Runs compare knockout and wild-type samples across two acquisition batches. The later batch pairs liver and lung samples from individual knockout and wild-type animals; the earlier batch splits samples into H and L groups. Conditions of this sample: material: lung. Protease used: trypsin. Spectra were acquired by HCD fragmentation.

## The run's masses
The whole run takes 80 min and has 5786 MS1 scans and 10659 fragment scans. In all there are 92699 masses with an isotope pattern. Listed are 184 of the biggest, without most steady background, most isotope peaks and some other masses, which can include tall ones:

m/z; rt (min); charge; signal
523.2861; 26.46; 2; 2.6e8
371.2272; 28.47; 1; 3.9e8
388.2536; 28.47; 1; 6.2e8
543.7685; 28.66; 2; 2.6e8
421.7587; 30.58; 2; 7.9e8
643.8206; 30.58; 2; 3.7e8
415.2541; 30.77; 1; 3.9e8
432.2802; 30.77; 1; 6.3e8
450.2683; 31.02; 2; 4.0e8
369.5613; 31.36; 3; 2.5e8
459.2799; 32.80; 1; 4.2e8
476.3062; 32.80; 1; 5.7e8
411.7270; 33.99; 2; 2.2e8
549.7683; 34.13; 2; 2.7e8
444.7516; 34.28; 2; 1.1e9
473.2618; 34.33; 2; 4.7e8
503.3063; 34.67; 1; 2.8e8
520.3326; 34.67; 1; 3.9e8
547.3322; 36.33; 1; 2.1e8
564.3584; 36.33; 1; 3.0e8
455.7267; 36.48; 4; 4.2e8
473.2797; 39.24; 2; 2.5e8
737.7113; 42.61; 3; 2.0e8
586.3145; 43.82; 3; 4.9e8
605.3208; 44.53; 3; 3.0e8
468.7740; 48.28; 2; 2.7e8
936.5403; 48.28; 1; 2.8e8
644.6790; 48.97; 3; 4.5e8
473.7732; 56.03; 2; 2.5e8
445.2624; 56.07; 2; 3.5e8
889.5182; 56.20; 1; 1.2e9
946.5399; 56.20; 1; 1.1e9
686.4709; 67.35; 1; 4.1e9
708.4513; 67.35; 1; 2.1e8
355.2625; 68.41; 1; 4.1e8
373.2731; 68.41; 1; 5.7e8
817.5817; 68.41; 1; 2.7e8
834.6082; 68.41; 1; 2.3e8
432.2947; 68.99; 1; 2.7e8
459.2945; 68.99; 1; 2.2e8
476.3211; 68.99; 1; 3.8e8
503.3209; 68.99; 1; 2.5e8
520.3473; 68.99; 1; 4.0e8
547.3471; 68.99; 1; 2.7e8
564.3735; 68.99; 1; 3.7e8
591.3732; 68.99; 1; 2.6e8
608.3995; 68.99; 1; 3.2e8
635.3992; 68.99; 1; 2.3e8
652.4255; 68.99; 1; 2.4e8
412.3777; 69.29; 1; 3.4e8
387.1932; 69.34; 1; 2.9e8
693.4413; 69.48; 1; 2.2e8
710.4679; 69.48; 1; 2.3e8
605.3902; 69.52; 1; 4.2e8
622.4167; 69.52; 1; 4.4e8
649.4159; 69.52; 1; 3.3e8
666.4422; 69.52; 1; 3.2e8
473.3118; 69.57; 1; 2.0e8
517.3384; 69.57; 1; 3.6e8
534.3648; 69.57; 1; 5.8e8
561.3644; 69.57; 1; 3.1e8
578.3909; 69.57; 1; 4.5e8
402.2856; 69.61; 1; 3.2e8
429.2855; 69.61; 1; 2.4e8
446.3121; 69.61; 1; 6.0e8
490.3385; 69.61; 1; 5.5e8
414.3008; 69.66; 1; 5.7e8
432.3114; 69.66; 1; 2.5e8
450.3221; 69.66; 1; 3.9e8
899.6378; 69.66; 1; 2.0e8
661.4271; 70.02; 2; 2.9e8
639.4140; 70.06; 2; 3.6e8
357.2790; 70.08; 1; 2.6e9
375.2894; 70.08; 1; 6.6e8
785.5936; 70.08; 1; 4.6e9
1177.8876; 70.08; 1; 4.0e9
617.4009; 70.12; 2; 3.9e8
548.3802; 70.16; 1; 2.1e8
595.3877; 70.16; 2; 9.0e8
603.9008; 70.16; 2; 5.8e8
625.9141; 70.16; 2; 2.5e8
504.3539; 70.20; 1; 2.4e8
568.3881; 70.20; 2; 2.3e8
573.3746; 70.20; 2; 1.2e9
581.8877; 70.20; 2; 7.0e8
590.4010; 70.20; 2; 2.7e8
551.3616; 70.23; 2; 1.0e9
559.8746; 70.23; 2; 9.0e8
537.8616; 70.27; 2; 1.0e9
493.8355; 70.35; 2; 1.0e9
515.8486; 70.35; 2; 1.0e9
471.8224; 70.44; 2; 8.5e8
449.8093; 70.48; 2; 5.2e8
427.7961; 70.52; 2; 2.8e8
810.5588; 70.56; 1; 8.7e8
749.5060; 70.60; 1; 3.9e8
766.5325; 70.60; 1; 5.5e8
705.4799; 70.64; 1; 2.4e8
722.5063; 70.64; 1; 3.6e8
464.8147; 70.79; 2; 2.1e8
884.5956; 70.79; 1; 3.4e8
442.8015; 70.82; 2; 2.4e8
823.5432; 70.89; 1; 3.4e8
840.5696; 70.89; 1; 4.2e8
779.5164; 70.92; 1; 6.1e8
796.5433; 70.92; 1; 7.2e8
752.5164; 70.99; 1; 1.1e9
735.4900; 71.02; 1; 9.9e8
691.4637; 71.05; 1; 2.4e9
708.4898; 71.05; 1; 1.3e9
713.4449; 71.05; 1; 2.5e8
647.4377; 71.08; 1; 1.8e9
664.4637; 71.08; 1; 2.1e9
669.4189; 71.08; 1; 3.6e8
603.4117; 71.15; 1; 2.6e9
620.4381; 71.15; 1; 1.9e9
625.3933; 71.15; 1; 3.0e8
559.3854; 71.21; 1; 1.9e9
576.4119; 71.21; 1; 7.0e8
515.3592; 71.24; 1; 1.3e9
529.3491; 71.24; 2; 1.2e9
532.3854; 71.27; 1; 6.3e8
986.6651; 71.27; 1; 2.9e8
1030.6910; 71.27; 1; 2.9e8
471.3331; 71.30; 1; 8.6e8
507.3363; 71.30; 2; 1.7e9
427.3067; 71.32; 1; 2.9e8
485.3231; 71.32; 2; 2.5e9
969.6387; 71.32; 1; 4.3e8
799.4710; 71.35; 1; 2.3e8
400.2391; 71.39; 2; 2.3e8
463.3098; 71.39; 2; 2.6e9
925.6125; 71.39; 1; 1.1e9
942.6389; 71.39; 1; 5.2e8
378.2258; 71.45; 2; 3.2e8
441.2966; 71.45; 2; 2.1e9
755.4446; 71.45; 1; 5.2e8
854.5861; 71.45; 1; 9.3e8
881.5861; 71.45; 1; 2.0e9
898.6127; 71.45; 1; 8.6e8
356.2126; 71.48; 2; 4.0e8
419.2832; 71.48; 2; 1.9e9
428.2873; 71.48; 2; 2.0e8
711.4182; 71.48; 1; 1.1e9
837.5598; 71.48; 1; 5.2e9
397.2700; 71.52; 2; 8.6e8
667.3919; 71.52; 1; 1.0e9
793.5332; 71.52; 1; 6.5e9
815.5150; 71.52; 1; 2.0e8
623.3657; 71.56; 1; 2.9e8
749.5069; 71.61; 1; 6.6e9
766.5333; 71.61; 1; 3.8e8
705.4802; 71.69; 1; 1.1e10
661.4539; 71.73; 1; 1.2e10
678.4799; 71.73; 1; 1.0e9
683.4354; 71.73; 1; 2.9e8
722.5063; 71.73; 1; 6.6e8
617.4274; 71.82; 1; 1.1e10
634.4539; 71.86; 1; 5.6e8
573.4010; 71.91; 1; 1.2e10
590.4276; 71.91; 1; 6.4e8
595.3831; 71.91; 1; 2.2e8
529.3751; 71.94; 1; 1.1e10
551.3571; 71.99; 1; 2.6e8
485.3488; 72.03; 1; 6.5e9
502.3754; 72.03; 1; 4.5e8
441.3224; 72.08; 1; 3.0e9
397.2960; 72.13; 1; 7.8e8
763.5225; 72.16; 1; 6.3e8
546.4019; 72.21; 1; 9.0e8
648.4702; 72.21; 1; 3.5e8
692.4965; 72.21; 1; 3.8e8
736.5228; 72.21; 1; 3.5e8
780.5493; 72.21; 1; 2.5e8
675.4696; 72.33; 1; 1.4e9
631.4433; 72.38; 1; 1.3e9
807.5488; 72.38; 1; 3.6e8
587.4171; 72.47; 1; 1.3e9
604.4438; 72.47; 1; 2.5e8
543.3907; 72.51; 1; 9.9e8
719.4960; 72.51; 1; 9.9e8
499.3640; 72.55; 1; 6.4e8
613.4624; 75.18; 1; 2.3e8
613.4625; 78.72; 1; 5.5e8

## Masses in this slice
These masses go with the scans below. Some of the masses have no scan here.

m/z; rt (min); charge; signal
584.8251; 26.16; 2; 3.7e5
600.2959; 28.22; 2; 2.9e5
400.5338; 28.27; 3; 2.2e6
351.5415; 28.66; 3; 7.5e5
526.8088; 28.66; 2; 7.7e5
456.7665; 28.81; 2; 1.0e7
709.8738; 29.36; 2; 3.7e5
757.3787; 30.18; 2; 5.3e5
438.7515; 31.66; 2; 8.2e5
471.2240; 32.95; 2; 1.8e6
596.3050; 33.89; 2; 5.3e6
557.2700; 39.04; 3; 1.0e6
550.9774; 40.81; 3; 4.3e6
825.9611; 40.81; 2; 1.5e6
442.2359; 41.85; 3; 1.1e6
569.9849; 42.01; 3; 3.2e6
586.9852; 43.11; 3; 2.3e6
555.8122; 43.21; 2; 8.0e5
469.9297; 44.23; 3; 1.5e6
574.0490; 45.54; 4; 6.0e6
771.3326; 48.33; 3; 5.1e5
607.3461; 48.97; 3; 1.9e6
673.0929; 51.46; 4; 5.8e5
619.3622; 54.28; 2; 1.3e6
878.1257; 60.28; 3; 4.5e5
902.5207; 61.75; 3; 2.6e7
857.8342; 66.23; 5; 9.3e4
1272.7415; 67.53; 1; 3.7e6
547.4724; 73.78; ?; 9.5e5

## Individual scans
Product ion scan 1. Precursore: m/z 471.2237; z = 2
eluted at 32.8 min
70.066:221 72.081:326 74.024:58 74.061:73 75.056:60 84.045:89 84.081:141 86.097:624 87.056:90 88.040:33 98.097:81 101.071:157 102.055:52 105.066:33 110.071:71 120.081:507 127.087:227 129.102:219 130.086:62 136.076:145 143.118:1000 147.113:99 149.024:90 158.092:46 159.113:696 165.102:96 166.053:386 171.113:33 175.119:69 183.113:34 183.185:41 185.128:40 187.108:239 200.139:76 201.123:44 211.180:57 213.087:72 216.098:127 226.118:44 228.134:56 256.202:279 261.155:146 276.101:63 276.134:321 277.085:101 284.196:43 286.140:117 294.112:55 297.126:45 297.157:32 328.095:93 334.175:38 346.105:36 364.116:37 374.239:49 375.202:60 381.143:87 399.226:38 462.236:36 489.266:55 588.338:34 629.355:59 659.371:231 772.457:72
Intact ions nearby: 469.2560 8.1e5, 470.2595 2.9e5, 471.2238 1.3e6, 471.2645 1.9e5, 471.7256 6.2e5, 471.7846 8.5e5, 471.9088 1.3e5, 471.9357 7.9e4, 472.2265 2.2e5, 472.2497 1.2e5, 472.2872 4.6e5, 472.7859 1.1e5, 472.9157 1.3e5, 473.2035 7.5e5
Best match: SVFQVSQM(ox), probability 85%
Peak labels: a2 159.113; imm(F) 120.081; y1 166.053; imm(V) 72.081; b2 187.108; imm(Q) 101.071; y2-NH3 277.085; imm(Q-NH3) 84.045; y3 381.143; y2-H2O 276.101; int(VFQ) 375.202; y2 294.112; y1-CH4SO 102.055; b3 334.175; y3-NH3 364.116; b4 462.236

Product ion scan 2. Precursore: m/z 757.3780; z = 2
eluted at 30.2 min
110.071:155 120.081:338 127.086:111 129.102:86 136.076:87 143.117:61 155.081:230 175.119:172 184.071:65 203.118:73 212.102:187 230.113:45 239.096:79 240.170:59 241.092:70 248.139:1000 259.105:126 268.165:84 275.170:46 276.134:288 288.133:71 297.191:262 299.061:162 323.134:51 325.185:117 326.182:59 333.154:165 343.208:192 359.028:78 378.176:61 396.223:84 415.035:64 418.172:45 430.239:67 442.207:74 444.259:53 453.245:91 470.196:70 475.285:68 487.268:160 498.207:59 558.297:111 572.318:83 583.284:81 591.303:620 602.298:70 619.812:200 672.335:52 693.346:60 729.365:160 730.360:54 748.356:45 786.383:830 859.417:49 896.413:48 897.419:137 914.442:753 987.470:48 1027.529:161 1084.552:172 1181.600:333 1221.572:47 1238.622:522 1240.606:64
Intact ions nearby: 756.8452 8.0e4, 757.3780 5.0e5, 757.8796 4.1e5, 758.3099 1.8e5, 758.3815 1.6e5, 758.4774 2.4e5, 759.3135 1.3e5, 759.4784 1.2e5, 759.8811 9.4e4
Best match: (cam)-AFGPGLQGGNAGSPAR, probability 60%
Peak labels: a2 248.139; y9 786.383; y10 914.442; y13^2 591.303; y14 1238.622; imm(F) 120.081; y13 1181.600; b2 276.134; int(GP) 155.081; y14^2 619.812; y3 343.208; int(GPG) 212.102; y12 1084.552; y1 175.119; b3 333.154; y11 1027.529; y8 729.365; y5 487.268; y10-NH3 897.419; int(GPGL) 325.185; int(GP-CO) 127.086; y6 558.297; int(PGLQG) 453.245; int(PGL) 268.165; int(PGLQ) 396.223; y4 430.239; y15^2 693.346; y3-NH3 326.182; y7 672.335

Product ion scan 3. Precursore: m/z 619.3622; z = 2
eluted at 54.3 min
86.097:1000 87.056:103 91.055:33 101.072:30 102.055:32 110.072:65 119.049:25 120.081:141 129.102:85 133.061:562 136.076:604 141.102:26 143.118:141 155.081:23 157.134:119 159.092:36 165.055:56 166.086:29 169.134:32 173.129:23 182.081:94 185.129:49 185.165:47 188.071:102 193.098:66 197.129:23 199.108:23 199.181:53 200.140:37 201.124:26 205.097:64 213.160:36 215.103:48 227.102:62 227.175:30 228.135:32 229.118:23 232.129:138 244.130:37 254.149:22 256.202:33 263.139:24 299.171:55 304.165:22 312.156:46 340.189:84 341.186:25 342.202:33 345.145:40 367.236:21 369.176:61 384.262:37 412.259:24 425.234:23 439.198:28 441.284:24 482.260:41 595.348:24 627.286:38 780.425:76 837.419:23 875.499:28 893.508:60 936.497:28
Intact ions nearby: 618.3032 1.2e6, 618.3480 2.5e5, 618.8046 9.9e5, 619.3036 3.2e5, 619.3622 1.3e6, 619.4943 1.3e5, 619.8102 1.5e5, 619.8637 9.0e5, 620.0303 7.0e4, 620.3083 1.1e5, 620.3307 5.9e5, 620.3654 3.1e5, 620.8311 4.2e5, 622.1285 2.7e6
Best match: ALGGIGPVDLLVN, probability 99%
Peak labels: imm(L/I) 86.097; y1 133.061; y2 232.129; a2 157.134; imm(N) 87.056; b9 780.425; int(GPVD) 369.176; b10 893.508; b4 299.171; int(LL-CO) 199.181; b2 185.129; y2-NH3 215.103; int(LV-CO) 185.165; int(PVD) 312.156; a5 384.262; int(LV) 213.160; int(DLL) 342.202; int(PV-CO) 169.134; int(LGG) 228.135; int(LL) 227.175; b10-H2O 875.499; int(DL-CO) 201.124; b5 412.259; int(GP) 155.081; int(PV) 197.129; int(DL) 229.118; int(GPV) 254.149; int(IGPV) 367.236

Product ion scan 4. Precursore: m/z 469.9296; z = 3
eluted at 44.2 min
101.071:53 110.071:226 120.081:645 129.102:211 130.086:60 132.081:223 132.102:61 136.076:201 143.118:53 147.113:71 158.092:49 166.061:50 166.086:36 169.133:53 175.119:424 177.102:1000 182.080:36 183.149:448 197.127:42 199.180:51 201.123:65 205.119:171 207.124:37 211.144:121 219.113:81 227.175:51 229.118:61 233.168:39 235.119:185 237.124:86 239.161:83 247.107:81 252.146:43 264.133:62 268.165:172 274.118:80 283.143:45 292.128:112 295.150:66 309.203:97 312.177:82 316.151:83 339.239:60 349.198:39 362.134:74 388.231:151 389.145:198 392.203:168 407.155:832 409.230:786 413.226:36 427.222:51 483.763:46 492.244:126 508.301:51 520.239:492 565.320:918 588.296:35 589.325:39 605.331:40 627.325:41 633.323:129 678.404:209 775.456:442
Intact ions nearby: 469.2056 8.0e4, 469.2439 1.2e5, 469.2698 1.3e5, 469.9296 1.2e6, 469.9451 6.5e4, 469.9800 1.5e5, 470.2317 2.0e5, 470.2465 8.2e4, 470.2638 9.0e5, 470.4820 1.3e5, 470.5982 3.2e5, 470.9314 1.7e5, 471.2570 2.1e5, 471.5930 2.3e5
Best match: (cam)-FSDLIPIGVPHR, probability 75%
Peak labels: a1 177.102; y5 565.320; b3 407.155; y3 409.230; imm(F) 120.081; b4 520.239; int(IP-CO) 183.149; y7 775.456; y1 175.119; imm(H) 110.071; y6 678.404; b3-H2O 389.145; int(PH) 235.119; int(PIG) 268.165; y3^2 205.119; y3-NH3 392.203; y7^2 388.231; b5 633.323; a4 492.244; int(IP) 211.144; b2 292.128; int(SDL) 316.151; y2 312.177; b2-H2O 274.118; y2-NH3 295.150; int(DL-CO) 201.123; a2 264.133; int(DL) 229.118; int(VP-CO) 169.133; int(LI) 227.175; int(LI-CO) 199.180; y4 508.301; y1-NH3 158.092; int(VP) 197.127; a5 605.331; int(PH-CO) 207.124

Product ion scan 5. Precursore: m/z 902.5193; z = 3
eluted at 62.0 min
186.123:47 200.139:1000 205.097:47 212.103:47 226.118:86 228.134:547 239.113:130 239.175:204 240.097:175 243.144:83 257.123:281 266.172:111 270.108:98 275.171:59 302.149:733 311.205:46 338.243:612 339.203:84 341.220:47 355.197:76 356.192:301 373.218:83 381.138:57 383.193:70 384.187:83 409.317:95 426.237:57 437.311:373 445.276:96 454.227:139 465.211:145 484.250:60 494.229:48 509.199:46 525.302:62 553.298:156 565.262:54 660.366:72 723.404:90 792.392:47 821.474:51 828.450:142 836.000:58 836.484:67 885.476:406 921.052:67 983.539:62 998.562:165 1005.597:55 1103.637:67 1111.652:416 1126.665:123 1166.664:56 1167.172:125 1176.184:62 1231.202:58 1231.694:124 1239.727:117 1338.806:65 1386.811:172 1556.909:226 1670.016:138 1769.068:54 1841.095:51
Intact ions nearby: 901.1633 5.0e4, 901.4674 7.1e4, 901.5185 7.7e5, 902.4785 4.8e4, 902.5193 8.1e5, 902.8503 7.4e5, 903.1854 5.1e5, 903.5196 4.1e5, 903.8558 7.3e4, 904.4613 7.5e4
Best match: (cam)-AVQQPDGLAVLGIFLKIGPASQGLQK, probability 70%
Peak labels: a2 200.139; b2 228.134; y22^2 1111.652; y9 885.476; b3 356.192; int(QQ) 257.123; y15 1556.909; y13 1386.811; y10 998.562; int(PDGLAV) 553.298; y8 828.450; int(PDGLA) 454.227; y16 1670.016; y23-NH3^2 1167.172; y24-NH3^2 13C 1231.694; y11 1126.665; y12 1239.727; int(PDG) 270.108; y4 445.276; int(QP) 226.118; int(IGPA) 339.203; int(PASQ) 384.187; y6 660.366; int(PDGL) 383.193; b4 484.250; y2 275.171; y24-NH3^2 1231.202; y23-H2O^2 1166.664; y20^2 1005.597; y17 1769.068; int(GLAV) 341.220

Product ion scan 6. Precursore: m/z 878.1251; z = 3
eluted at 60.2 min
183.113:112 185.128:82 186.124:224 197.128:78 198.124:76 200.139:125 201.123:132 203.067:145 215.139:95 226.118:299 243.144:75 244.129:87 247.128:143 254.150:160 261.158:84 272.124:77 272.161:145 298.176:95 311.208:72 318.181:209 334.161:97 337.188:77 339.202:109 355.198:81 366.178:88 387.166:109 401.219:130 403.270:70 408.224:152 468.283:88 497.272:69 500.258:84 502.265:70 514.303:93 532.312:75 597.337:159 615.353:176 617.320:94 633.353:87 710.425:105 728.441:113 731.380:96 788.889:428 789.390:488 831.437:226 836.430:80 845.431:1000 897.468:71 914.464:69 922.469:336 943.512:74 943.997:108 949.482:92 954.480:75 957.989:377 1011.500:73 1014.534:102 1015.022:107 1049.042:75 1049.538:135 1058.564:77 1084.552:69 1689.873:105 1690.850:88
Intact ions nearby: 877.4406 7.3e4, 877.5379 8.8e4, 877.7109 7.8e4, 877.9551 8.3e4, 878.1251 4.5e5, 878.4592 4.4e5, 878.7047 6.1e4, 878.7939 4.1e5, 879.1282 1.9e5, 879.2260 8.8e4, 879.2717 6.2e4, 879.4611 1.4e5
Best match: TLWTILDVTDQM(ox)WVPVVRTWR at M+1, probability 30% or TLWTILDVTDQ(deam)M(ox)WVPVVRTWR, probability 25%
Either deamidation, or the instrument picked a heavier isotope.
Peak labels (top candidate): y13^2 845.431; b5 615.353; b5-H2O 597.337; b3 401.219; b6 728.441; b6-H2O 710.425; y13 1689.873; b2 215.139; int(LWTI) 514.303; y13-H2O^2 836.430; b2-H2O 197.128; b4 502.265

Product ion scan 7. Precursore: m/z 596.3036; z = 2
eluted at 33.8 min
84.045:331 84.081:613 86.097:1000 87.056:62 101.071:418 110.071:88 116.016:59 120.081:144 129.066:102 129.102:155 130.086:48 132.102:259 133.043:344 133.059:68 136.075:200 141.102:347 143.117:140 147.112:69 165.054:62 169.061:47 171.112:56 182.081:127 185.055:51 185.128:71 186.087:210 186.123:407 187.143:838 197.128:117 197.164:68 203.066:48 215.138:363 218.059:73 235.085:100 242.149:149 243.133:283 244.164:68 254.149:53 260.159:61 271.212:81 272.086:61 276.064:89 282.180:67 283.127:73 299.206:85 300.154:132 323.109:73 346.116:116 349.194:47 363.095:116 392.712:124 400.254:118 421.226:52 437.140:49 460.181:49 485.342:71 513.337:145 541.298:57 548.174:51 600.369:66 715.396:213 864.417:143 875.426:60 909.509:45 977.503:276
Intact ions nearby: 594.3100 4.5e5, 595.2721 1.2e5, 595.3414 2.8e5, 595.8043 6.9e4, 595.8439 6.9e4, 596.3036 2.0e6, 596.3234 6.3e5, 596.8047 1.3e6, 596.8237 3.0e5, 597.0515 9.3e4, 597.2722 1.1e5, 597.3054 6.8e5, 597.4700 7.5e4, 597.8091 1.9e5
Best match: (cam)-KITISDC(cam)GQL, probability 90%
Peak labels: imm(L/I) 86.097; imm(K-NH3) 84.081; imm(Q) 101.071; b1 186.123; imm(C(cam)) 133.043; imm(Q-NH3) 84.045; y2-NH3 243.133; y1 132.102; b6 715.396; y2-H2O 242.149; b4 513.337; y3-NH3 300.154; b3 400.254; int(C(cam)GQ) 346.116; int(SDC(cam)) 363.095; b2 299.206; a2 271.212; a4 485.342; b2-NH3 282.180; b5 600.369; y2 260.159; b7 875.426; y4-NH3 460.181; b6-H2O^2 349.194

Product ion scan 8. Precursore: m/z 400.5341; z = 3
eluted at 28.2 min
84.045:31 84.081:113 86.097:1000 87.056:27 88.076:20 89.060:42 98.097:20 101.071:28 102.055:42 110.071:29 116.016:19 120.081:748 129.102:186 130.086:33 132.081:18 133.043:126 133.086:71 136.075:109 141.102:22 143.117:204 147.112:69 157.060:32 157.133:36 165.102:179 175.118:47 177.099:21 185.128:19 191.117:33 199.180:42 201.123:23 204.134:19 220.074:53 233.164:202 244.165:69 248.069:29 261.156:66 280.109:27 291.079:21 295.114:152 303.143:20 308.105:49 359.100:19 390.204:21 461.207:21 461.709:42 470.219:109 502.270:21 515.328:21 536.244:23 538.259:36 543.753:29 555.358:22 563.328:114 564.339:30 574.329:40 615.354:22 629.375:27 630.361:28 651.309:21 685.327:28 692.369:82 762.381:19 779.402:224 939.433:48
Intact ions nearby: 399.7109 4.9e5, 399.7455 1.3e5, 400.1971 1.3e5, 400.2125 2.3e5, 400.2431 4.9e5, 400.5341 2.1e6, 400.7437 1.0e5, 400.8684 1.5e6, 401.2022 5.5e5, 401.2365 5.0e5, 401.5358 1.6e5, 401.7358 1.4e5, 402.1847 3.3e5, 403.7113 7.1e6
Best match: LFC(cam)SEYRPK, probability 99%
Peak labels: imm(L/I) 86.097; imm(F) 120.081; y6 779.402; a2 233.164; y1-H2O 129.102; imm(C(cam)) 133.043; y4 563.328; imm(K-NH3) 84.081; y7^2 470.219; imm(Y) 136.075; y5 692.369; y2 244.165; y1 147.112; b2 261.156; int(C(cam)S-CO) 220.074; int(FC(cam)) 308.105; y7 939.433; imm(E) 102.055; y7-NH3^2 461.709; y1-NH3 130.086; imm(E-H2O) 84.045; int(C(cam)S) 248.069; y8^2 543.753; int(FC(cam)-CO) 280.109; int(SEYR) 536.244; y6^2 390.204; y6-NH3 762.381

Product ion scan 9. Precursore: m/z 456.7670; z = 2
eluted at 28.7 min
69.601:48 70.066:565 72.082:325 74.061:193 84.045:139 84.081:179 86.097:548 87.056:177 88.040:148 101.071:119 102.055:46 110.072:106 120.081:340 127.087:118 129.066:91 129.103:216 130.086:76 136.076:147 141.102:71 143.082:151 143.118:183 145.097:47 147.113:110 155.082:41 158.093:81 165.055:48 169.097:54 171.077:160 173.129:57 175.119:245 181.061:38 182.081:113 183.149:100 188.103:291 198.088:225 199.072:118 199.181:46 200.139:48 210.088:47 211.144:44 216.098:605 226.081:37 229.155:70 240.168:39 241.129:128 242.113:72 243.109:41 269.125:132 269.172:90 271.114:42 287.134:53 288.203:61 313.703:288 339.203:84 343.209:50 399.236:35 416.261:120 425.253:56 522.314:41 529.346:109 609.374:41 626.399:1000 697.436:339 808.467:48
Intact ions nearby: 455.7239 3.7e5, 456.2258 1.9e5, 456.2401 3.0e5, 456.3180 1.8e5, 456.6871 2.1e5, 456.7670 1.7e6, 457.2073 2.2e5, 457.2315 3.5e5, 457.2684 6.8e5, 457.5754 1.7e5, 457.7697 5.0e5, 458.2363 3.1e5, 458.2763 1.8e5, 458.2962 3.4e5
Best match: NTAPIQLR, probability 99%
Peak labels: y5 626.399; b2 216.098; imm(P) 70.066; imm(L/I) 86.097; y6 697.436; a2 188.103; y5^2 313.703; y1 175.119; b2-H2O 198.088; imm(T) 74.061; a1 87.056; imm(Q-NH3) 84.045; b3-H2O 269.125; y3 416.261; imm(Q) 101.071; b2-NH3 199.072; y4 529.346; int(PI-CO) 183.149; int(PIQ) 339.203; y1-NH3 158.093; int(AP-CO) 141.102; y2 288.203; int(AP) 169.097; b3 287.134; int(PI) 211.144; y5-NH3 609.374; y3-NH3 399.236

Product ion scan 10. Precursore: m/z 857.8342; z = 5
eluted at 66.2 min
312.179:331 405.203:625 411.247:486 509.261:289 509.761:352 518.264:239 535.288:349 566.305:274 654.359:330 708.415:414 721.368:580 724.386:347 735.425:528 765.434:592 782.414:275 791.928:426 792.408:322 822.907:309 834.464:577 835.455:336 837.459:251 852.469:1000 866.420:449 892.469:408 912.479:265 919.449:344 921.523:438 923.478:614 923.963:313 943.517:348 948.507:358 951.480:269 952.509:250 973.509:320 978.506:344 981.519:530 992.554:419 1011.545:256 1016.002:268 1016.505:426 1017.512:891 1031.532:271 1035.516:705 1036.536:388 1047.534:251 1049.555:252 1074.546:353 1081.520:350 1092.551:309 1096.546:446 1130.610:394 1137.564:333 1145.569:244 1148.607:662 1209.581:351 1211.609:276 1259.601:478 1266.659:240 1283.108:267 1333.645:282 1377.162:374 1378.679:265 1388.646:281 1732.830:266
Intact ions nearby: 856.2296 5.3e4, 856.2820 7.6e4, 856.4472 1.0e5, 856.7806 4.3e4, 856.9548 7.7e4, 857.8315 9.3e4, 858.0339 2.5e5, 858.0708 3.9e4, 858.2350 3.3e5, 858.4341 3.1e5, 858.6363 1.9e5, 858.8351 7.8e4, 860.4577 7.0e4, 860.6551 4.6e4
Best match: (cam)-KYSVWIGGSILASLSTFQQMWISKQEYDESGPSIVHR, probability 60%
Peak labels: y8 852.469; b9-H2O 1017.512; b9 1035.516; b10 1148.607; y7 765.434; b5 721.368; b6 834.464; y9 981.519; y3 411.247; y11 1259.601; y15^2 866.420; y10 1096.546; y17^2 13C 1016.505; y6 708.415; b10-H2O 1130.610; y23^2 1377.162; b8 948.507; b9-NH3^2 509.761; y20^2 1209.581; y18^2 1081.520; b4 535.288; y8-NH3 835.455; y2 312.179; y14^2 822.907; b9-H2O^2 509.261; y22^2 1333.645; y12 1388.646; b10-NH3^2 566.305; y17^2 1016.002; y21^2 1283.108; y19^2 1145.569; b9^2 518.264

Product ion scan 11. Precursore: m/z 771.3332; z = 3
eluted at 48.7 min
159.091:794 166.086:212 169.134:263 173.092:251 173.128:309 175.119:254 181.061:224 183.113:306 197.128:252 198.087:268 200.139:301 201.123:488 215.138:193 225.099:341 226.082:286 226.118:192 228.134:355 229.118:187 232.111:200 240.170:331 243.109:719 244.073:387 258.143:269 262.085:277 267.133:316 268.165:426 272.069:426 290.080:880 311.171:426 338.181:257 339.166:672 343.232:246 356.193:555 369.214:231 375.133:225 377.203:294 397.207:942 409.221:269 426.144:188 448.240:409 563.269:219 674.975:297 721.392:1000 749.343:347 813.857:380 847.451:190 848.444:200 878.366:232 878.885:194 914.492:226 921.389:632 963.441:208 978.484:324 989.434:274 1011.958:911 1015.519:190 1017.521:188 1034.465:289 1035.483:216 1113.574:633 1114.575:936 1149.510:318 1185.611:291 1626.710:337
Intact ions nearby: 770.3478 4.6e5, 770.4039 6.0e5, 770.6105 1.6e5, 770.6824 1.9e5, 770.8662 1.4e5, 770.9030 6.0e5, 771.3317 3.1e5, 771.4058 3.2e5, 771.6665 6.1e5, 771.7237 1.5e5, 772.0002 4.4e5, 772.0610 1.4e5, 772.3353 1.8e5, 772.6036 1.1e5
Best match: EC(cam)PGIEPVC(cam)VDLGDWDATEK and a sodium ion in place of a proton (+21.982 Da), position not fixed by the fragments, probability 90%
Peak labels: int(PGIE) 397.207; y18^2 1011.958; b2 290.080; imm(W) 159.091; y8 921.389; int(PGI) 268.165; b2-H2O 272.069; y4 448.240; y14^2 813.857; y6 749.343; y14 1626.710; y18^3 674.975; y3 377.203; y9 1034.465; a2 262.085; y2-H2O 258.143; y15^2 878.366; y5 563.269; y17^2 963.441; b4-H2O 426.144

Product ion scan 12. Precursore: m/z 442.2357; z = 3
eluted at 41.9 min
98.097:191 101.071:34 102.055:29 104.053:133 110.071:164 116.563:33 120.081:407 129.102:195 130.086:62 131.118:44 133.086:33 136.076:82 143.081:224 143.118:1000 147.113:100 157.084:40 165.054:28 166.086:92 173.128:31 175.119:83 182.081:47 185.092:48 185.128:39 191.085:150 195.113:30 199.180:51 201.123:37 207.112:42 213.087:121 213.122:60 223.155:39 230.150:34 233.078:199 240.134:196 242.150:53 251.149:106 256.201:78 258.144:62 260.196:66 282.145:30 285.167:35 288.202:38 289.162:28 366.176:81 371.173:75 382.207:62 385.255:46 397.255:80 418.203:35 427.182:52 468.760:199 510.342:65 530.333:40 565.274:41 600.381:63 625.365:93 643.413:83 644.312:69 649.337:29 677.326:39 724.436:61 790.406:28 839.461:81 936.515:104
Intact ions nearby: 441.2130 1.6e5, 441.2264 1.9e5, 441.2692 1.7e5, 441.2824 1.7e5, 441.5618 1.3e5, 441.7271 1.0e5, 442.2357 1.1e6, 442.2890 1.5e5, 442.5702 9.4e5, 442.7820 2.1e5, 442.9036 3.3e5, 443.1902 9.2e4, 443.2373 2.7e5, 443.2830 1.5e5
Best match: (cam)-ISMPDVDLHIK, probability 35% or (cam)-ISMPDVDLHLK, probability 35%
Leucine and isoleucine cannot be told apart here.
Peak labels (top candidate): a1 143.118; y8^2 468.760; b2-H2O 240.134; y1-H2O 129.102; imm(H) 110.071; imm(M) 104.053; int(PD) 213.087; int(LH) 251.149; y8 936.515; y1 147.113; y5 625.365; int(DLH) 366.176; y7 839.461; y3 397.255; b3-H2O 371.173; y2 260.196; y4 510.342; b2 258.144; y1-NH3 130.086; y6 724.436; int(PDVD) 427.182; int(PD-CO) 185.092; int(LH-CO) 223.155; int(PDVDLH) 677.326; a2 230.150

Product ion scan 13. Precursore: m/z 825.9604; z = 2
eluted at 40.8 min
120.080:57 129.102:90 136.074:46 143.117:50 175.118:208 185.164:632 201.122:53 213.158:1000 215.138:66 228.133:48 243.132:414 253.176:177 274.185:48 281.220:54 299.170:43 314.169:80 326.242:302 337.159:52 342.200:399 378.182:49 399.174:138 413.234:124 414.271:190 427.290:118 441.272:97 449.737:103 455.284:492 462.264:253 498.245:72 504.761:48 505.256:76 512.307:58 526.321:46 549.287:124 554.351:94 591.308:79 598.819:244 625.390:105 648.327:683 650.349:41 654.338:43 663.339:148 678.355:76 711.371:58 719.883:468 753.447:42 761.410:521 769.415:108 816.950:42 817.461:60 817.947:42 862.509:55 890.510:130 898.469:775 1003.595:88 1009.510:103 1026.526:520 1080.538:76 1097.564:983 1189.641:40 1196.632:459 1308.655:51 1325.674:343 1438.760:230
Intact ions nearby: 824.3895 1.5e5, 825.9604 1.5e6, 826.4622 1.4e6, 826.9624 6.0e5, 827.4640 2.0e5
Best match: LVLEVAQHLGESTVR, probability 99%
Peak labels: b2 213.158; y10 1097.564; y8 898.469; y6 648.327; a2 185.164; y7 761.410; y9 1026.526; b4 455.284; y13^2 719.883; y11 1196.632; int(LE) 243.132; int(VLE) 342.200; y12 1325.674; b3 326.242; y4 462.264; y11^2 598.819; y13 1438.760; y1 175.118; y12^2 663.339; b8 890.510; y10^2 549.287; int(LEVA) 413.234; a4 427.290; y14^2 769.415; b6 625.390; y9-NH3 1009.510; y8^2 449.737; int(VLEV) 441.272; b5 554.351; b9 1003.595; y5 591.308; y9-NH3^2 505.256; y10-NH3 1080.538; int(LE-CO) 215.138; y13-NH3^2 711.371; a8 862.509; int(TV) 201.122; int(AQH) 337.159; y12-NH3 1308.655; y9-H2O^2 504.761; y2 274.185; y12-H2O^2 654.338; int(VAQ) 299.170; b7 753.447; precursor-H2O^2 816.950; b11 1189.641

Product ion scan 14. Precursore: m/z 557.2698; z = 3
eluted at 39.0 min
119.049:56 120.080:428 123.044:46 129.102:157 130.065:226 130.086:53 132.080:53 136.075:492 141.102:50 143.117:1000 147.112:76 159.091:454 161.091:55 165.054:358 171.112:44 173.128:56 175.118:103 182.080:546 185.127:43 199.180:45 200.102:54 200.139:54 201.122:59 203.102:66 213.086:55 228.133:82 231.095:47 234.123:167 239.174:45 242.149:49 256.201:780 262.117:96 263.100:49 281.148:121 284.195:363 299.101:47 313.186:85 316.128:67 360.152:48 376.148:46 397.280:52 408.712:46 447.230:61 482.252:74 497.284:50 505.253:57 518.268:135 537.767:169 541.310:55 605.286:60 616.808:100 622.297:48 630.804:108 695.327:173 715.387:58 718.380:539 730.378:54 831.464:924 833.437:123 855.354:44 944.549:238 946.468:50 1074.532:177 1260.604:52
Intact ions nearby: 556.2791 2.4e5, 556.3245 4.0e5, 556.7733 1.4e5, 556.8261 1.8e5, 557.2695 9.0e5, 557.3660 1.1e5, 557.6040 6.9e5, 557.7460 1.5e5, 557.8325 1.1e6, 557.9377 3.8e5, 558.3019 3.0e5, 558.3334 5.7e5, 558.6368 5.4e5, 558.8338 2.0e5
Best match: KRPDFASSGQWEVY, probability 99%
Peak labels: y1 182.080; imm(Y) 136.075; imm(W) 159.091; imm(F) 120.080; b10 1074.532; b12^2 695.327; b10^2 537.767; y2 281.148; b11^2 630.804; b6 715.387; b11 1260.604; b9 946.468; b4 497.284; int(PDF) 360.152; b11-NH3^2 622.297

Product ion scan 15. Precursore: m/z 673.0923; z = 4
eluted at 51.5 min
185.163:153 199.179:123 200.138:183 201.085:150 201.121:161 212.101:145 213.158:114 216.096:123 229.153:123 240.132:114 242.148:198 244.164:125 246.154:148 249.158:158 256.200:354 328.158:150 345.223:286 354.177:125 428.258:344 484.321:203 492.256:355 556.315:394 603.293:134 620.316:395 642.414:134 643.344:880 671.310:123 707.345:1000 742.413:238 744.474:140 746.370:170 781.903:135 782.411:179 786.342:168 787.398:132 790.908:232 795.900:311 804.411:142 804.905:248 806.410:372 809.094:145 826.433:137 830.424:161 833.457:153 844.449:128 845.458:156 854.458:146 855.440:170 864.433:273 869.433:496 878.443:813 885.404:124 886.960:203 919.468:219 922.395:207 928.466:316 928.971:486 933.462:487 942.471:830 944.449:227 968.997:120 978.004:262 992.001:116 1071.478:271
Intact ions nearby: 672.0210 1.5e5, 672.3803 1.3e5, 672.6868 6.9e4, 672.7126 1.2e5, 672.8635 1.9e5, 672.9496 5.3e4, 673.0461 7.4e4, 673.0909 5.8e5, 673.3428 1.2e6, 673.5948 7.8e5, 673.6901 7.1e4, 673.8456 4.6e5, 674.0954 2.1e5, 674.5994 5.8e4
Best match: EAFDRSFSVNLRSVFQVSQM(ox)VAR, probability 90%
Peak labels: y6 707.345; y6-CH4SO 643.344; b16^2 942.471; b15^2 878.443; b15-H2O^2 869.433; b16-H2O^2 933.462; y5 620.316; y5-CH4SO 556.315; y7 806.410; y4 492.256; y4-CH4SO 428.258; b14-H2O^2 795.900; y3 345.223; b14^2 804.905; y7-CH4SO 742.413; b8-H2O 922.395; b13-H2O^2 746.370; y21^3 830.424; b2 201.085; y2 246.154; y5-NH3 603.293; y6^2 354.177; int(SQ) 216.096; b17^2 992.001

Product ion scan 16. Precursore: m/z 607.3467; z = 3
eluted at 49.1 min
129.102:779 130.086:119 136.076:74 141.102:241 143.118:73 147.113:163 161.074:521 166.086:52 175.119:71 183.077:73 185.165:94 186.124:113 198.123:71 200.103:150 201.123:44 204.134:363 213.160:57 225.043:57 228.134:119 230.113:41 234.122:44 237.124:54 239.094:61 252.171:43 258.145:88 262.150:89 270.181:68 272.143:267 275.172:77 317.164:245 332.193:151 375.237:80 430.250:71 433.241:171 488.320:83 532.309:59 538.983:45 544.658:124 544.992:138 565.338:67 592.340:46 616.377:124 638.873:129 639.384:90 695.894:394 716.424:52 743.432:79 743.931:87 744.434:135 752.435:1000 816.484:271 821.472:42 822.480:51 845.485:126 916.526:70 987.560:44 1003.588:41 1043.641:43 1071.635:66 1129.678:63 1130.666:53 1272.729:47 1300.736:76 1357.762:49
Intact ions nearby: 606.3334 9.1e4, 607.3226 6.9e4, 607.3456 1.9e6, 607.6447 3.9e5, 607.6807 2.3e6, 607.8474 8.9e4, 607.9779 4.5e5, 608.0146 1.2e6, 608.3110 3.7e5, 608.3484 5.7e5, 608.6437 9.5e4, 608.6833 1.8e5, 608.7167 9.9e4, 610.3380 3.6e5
Best match: (cam)-MKLNFSGLRALVTGAGK, probability 80% or M(cam)KLNFSGLRALVTGAGK, probability 10%
Localization is not certain.
Peak labels (top candidate): y15^2 752.435; y1-H2O 129.102; a1 161.074; y14^2 695.894; y2 204.134; y16^2 816.484; b2 317.164; y5 433.241; y1 147.113; y4 332.193; y16^3 13C 544.992; y15-H2O^2 13C2 744.434; y13^2 638.873; y16^3 544.658; y1-NH3 130.086; int(LN) 228.134; y2-H2O 186.124; int(LV-CO) 185.165; y3-NH3 258.145; y15-H2O^2 13C 743.931; y15-H2O^2 743.432; y3 275.172; b3 430.250; y12^2 565.338; y12 1129.678; y6 532.309; int(LV) 213.160; y8 716.424; int(VT) 201.123; int(TGA) 230.113

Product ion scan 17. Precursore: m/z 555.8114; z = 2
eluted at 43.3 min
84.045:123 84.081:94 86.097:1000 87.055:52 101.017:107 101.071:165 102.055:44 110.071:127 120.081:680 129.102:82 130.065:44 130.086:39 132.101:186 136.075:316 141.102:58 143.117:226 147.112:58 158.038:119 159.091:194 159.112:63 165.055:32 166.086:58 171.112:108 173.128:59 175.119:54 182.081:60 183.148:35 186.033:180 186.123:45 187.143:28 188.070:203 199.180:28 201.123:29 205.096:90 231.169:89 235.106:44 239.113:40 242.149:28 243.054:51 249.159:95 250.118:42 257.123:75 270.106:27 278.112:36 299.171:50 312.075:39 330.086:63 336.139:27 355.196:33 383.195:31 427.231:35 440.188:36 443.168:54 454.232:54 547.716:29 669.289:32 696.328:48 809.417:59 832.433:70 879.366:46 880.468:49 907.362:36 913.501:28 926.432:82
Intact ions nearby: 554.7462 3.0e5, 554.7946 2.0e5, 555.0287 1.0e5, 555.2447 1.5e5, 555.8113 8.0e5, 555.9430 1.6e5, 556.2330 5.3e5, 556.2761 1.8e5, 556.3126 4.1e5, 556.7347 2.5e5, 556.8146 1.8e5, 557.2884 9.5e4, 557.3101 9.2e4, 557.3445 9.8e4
Best match: AVQQPDGLAVL, probability 85%
Peak labels: imm(L/I) 86.097; a2 143.117; y1 132.101; imm(Q) 101.071; imm(Q-NH3) 84.045; b2 171.112; y2 231.169; b8 809.417; int(PDGLA) 454.232; b3 299.171; b7 696.328; b4 427.231; int(GLA) 242.149; int(PDG) 270.106

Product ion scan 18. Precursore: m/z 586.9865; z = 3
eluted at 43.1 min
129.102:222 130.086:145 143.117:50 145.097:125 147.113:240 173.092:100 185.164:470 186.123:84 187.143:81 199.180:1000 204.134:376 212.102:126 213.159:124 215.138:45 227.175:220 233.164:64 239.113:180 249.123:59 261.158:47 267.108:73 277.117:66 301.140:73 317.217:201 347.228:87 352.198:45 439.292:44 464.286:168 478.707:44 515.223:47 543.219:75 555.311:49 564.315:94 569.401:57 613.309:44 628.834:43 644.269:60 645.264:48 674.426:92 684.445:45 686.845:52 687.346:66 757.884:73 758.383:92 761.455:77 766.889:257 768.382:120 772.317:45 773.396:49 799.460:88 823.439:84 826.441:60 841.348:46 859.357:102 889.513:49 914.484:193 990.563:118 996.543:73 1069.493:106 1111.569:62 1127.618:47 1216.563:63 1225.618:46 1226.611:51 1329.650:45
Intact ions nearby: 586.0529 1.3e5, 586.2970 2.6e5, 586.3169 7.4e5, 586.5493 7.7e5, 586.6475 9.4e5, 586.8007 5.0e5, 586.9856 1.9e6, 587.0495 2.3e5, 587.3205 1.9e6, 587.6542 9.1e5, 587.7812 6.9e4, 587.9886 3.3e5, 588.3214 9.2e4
Best match: IIFEEHTQSPIFLGK, probability 99%
Peak labels: a2 199.180; y2 204.134; y13^2 766.889; y1 147.113; y1-H2O 129.102; b2 227.175; y3 317.217; int(HT) 239.113; y4 464.286; y1-NH3 130.086; y9 990.563; y10^2 564.315; y13-NH3^2 758.383; y6 674.426; y14^2 823.439; y2-H2O 186.123; y7 761.455; int(FEEH) 543.219; int(EH) 267.108; y13-H2O^2 757.884; int(FE) 277.117; int(IF-CO) 233.164; int(FE-CO) 249.123; y8 889.513; y10-H2O^2 555.311; y10 1127.618; int(IF) 261.158; y11^2 628.834

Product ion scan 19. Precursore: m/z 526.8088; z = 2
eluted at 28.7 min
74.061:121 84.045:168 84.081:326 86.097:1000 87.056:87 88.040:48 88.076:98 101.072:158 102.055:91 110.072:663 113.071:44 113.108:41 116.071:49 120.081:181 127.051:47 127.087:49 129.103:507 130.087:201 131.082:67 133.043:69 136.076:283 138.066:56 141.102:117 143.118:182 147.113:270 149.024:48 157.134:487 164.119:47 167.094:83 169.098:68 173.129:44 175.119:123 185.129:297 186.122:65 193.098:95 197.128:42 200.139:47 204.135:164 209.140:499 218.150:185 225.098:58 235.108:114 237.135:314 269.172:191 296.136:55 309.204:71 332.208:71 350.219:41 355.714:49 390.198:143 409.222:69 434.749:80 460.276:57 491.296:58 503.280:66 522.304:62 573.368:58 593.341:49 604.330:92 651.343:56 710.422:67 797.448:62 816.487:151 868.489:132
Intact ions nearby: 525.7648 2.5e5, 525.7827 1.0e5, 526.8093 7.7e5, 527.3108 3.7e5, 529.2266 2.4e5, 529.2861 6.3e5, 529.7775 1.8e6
Best match: ALASHLIEAK, probability 99%
Peak labels: imm(L/I) 86.097; imm(H) 110.072; y1-H2O 129.103; a2 157.134; imm(K-NH3) 84.081; b2 185.129; y1 147.113; y1-NH3 130.087; y2 218.150; imm(E-H2O) 84.045; y8 868.489; imm(E) 102.055; y8^2 434.749; int(LASH) 409.222; y6 710.422; y7 797.448; y5 573.368; y9^2 491.296; y4 460.276; int(ASH) 296.136; b6 593.341; y6^2 355.714; y2-H2O 200.139

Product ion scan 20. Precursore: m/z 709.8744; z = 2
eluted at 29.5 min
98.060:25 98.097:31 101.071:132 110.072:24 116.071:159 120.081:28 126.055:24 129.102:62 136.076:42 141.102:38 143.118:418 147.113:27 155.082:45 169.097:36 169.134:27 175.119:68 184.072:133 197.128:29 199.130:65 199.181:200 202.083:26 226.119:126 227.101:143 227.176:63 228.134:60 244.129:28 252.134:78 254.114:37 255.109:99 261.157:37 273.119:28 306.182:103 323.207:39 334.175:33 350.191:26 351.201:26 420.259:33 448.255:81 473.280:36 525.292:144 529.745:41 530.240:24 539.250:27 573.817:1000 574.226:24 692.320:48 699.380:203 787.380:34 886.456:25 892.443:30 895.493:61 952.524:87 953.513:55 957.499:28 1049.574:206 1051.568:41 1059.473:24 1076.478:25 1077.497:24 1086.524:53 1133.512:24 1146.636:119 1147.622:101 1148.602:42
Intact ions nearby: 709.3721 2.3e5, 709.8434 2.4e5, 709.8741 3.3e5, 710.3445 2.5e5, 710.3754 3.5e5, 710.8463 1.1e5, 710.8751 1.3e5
Best match: (cam)-GSAPPGPVPEGQIR, probability 70%
Peak labels: y11^2 573.817; y10 1049.574; y6 699.380; y10^2 525.292; int(PE) 227.101; b2-H2O 184.072; imm(Q) 101.071; y11 1146.636; b3-H2O 255.109; y9 952.524; y8^2 448.255; int(PPG) 252.134; y1 175.119; y8 895.493; int(PG) 155.082; int(AP-CO) 141.102; y4 473.280; int(AP) 169.097; int(PV) 197.128; b3 273.119; int(PV-CO) 169.134; b2 202.083; int(PGPV) 351.201

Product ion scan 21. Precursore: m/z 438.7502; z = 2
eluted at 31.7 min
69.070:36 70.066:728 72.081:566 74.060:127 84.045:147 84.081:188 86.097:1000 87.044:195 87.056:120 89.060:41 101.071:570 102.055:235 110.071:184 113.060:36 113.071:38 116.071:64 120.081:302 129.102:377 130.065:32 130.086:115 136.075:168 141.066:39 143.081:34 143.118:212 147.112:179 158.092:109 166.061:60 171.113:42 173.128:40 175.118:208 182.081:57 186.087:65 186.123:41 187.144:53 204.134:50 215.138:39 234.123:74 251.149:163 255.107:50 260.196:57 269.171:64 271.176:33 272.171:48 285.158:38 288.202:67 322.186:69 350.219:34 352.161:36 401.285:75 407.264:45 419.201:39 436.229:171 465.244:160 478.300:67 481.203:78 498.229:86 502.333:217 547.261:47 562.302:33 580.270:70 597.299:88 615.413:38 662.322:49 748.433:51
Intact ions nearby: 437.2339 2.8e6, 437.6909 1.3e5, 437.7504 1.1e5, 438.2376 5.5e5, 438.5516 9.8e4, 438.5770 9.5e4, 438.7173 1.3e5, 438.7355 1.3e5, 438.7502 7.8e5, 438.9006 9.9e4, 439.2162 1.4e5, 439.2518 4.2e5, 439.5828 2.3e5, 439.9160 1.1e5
Best match: (cam)-AGNVAFLK, probability 70%
Peak labels: imm(L/I) 86.097; a1 101.071; imm(V) 72.081; y1-H2O 129.102; imm(F) 120.081; imm(K-NH3) 84.081; y1 147.112; imm(N) 87.056; y1-NH3 130.086; a2 158.092; y4 478.300; b2 186.087; y2 260.196; y7 748.433; y3 407.264

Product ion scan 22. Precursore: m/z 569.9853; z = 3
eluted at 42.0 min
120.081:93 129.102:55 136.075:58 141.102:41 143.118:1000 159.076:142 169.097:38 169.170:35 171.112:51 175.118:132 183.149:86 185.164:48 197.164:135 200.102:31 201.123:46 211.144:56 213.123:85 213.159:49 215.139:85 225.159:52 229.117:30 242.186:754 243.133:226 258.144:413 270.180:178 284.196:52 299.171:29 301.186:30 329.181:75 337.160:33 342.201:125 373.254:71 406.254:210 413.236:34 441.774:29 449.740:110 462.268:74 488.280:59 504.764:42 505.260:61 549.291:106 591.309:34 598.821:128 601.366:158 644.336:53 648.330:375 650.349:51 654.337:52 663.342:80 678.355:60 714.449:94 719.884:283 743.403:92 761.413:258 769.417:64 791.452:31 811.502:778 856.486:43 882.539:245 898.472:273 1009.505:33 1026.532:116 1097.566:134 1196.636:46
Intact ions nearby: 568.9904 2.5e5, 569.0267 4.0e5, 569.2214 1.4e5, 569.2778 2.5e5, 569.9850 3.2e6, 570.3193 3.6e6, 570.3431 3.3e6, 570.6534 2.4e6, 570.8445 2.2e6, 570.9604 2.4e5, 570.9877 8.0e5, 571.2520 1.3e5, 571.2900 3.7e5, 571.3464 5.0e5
Compared with scan 13, this peptide measures about 57.03 Da heavier. Shared peaks include scan 13's y9, y10, y10^2, y11, y11^2, y12^2, y13^2 and y14^2. Moved by the same mass: scan 13's b2 to 270.180.
Best match: (cam)-LVLEVAQHLGESTVR, probability 80%
Peak labels: a1 143.118; a2 242.186; y6 648.330; y13^2 719.884; y8 898.472; y7 761.413; int(LE) 243.133; b2 270.180; y10 1097.566; y1 175.118; y11^2 598.821; int(VLE) 342.201; y9 1026.532; y8^2 449.740; y10^2 549.291; y7-H2O 743.403; int(LE-CO) 215.139; y12^2 663.342; y4 462.268; y14^2 769.417; y9-NH3^2 505.260; y12-H2O^2 654.337; b1 171.112; int(VL) 213.159; int(VL-CO) 185.164; int(TV) 201.123; y11 1196.636; y9-H2O^2 504.764; y5 591.309; int(LEVA) 413.236; int(AQH) 337.160; y9-NH3 1009.505; int(AQ) 200.102; int(EV) 229.117; int(VAQ) 299.171

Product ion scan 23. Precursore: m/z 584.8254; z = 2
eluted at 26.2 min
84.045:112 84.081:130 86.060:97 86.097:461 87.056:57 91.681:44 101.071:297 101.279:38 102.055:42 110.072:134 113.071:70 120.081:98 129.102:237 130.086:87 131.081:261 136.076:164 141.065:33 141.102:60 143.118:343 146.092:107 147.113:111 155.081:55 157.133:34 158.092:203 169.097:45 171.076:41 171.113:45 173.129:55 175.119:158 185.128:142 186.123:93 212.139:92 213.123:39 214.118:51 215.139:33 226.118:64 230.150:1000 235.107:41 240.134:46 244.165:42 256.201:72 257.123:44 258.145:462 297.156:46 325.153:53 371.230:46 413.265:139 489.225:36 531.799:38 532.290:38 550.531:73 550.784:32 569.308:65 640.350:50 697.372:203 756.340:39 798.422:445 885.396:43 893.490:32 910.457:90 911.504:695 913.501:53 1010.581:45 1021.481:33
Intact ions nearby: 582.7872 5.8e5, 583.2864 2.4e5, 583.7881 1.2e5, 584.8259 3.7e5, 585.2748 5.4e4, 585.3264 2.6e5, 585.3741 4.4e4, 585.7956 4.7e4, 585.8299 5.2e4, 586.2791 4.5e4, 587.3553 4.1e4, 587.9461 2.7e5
Best match: (cam)-TVLTGASGHLR, probability 65%
Peak labels: a2 230.150; y9 911.504; b2 258.145; imm(L/I) 86.097; y8 798.422; a1 131.081; y7 697.372; y1-NH3 158.092; y1 175.119; imm(H) 110.072; y5 569.308; y6 640.350; b2-H2O 240.134; b3 371.230; y10 1010.581; int(LT) 215.139; y9-H2O 893.490

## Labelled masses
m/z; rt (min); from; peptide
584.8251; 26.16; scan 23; (cam)-TVLTGASGHLR (uncertain)
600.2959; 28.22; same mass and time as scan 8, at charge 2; LFC(cam)SEYRPK
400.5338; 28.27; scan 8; LFC(cam)SEYRPK
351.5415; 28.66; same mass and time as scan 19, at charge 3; ALASHLIEAK
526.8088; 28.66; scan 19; ALASHLIEAK
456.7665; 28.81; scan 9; NTAPIQLR
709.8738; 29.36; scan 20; (cam)-GSAPPGPVPEGQIR (uncertain)
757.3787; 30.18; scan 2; (cam)-AFGPGLQGGNAGSPAR (uncertain)
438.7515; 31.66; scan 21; (cam)-AGNVAFLK (uncertain)
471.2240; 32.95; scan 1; SVFQVSQM(ox)
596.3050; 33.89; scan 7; (cam)-KITISDC(cam)GQL
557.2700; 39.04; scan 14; KRPDFASSGQWEVY
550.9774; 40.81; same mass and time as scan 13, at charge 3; LVLEVAQHLGESTVR
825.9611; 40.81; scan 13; LVLEVAQHLGESTVR
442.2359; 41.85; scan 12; (cam)-ISMPDVDLHIK (only a guess)
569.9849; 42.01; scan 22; (cam)-LVLEVAQHLGESTVR (uncertain)
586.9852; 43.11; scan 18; IIFEEHTQSPIFLGK
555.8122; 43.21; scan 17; AVQQPDGLAVL
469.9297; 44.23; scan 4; (cam)-FSDLIPIGVPHR (uncertain)
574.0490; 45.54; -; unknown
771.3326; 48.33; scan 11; EC(cam)PGIEPVC(cam)VDLGDWDATEK with a sodium ion in place of a proton (+21.982 Da) (unlocalised)
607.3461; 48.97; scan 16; (cam)-MKLNFSGLRALVTGAGK (site uncertain)
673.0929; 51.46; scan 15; EAFDRSFSVNLRSVFQVSQM(ox)VAR
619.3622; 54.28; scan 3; ALGGIGPVDLLVN
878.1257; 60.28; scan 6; TLWTILDVTDQM(ox)WVPVVRTWR at M+1 (only a guess)
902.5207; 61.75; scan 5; (cam)-AVQQPDGLAVLGIFLKIGPASQGLQK (uncertain)
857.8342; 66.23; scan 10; (cam)-KYSVWIGGSILASLSTFQQMWISKQEYDESGPSIVHR (uncertain)
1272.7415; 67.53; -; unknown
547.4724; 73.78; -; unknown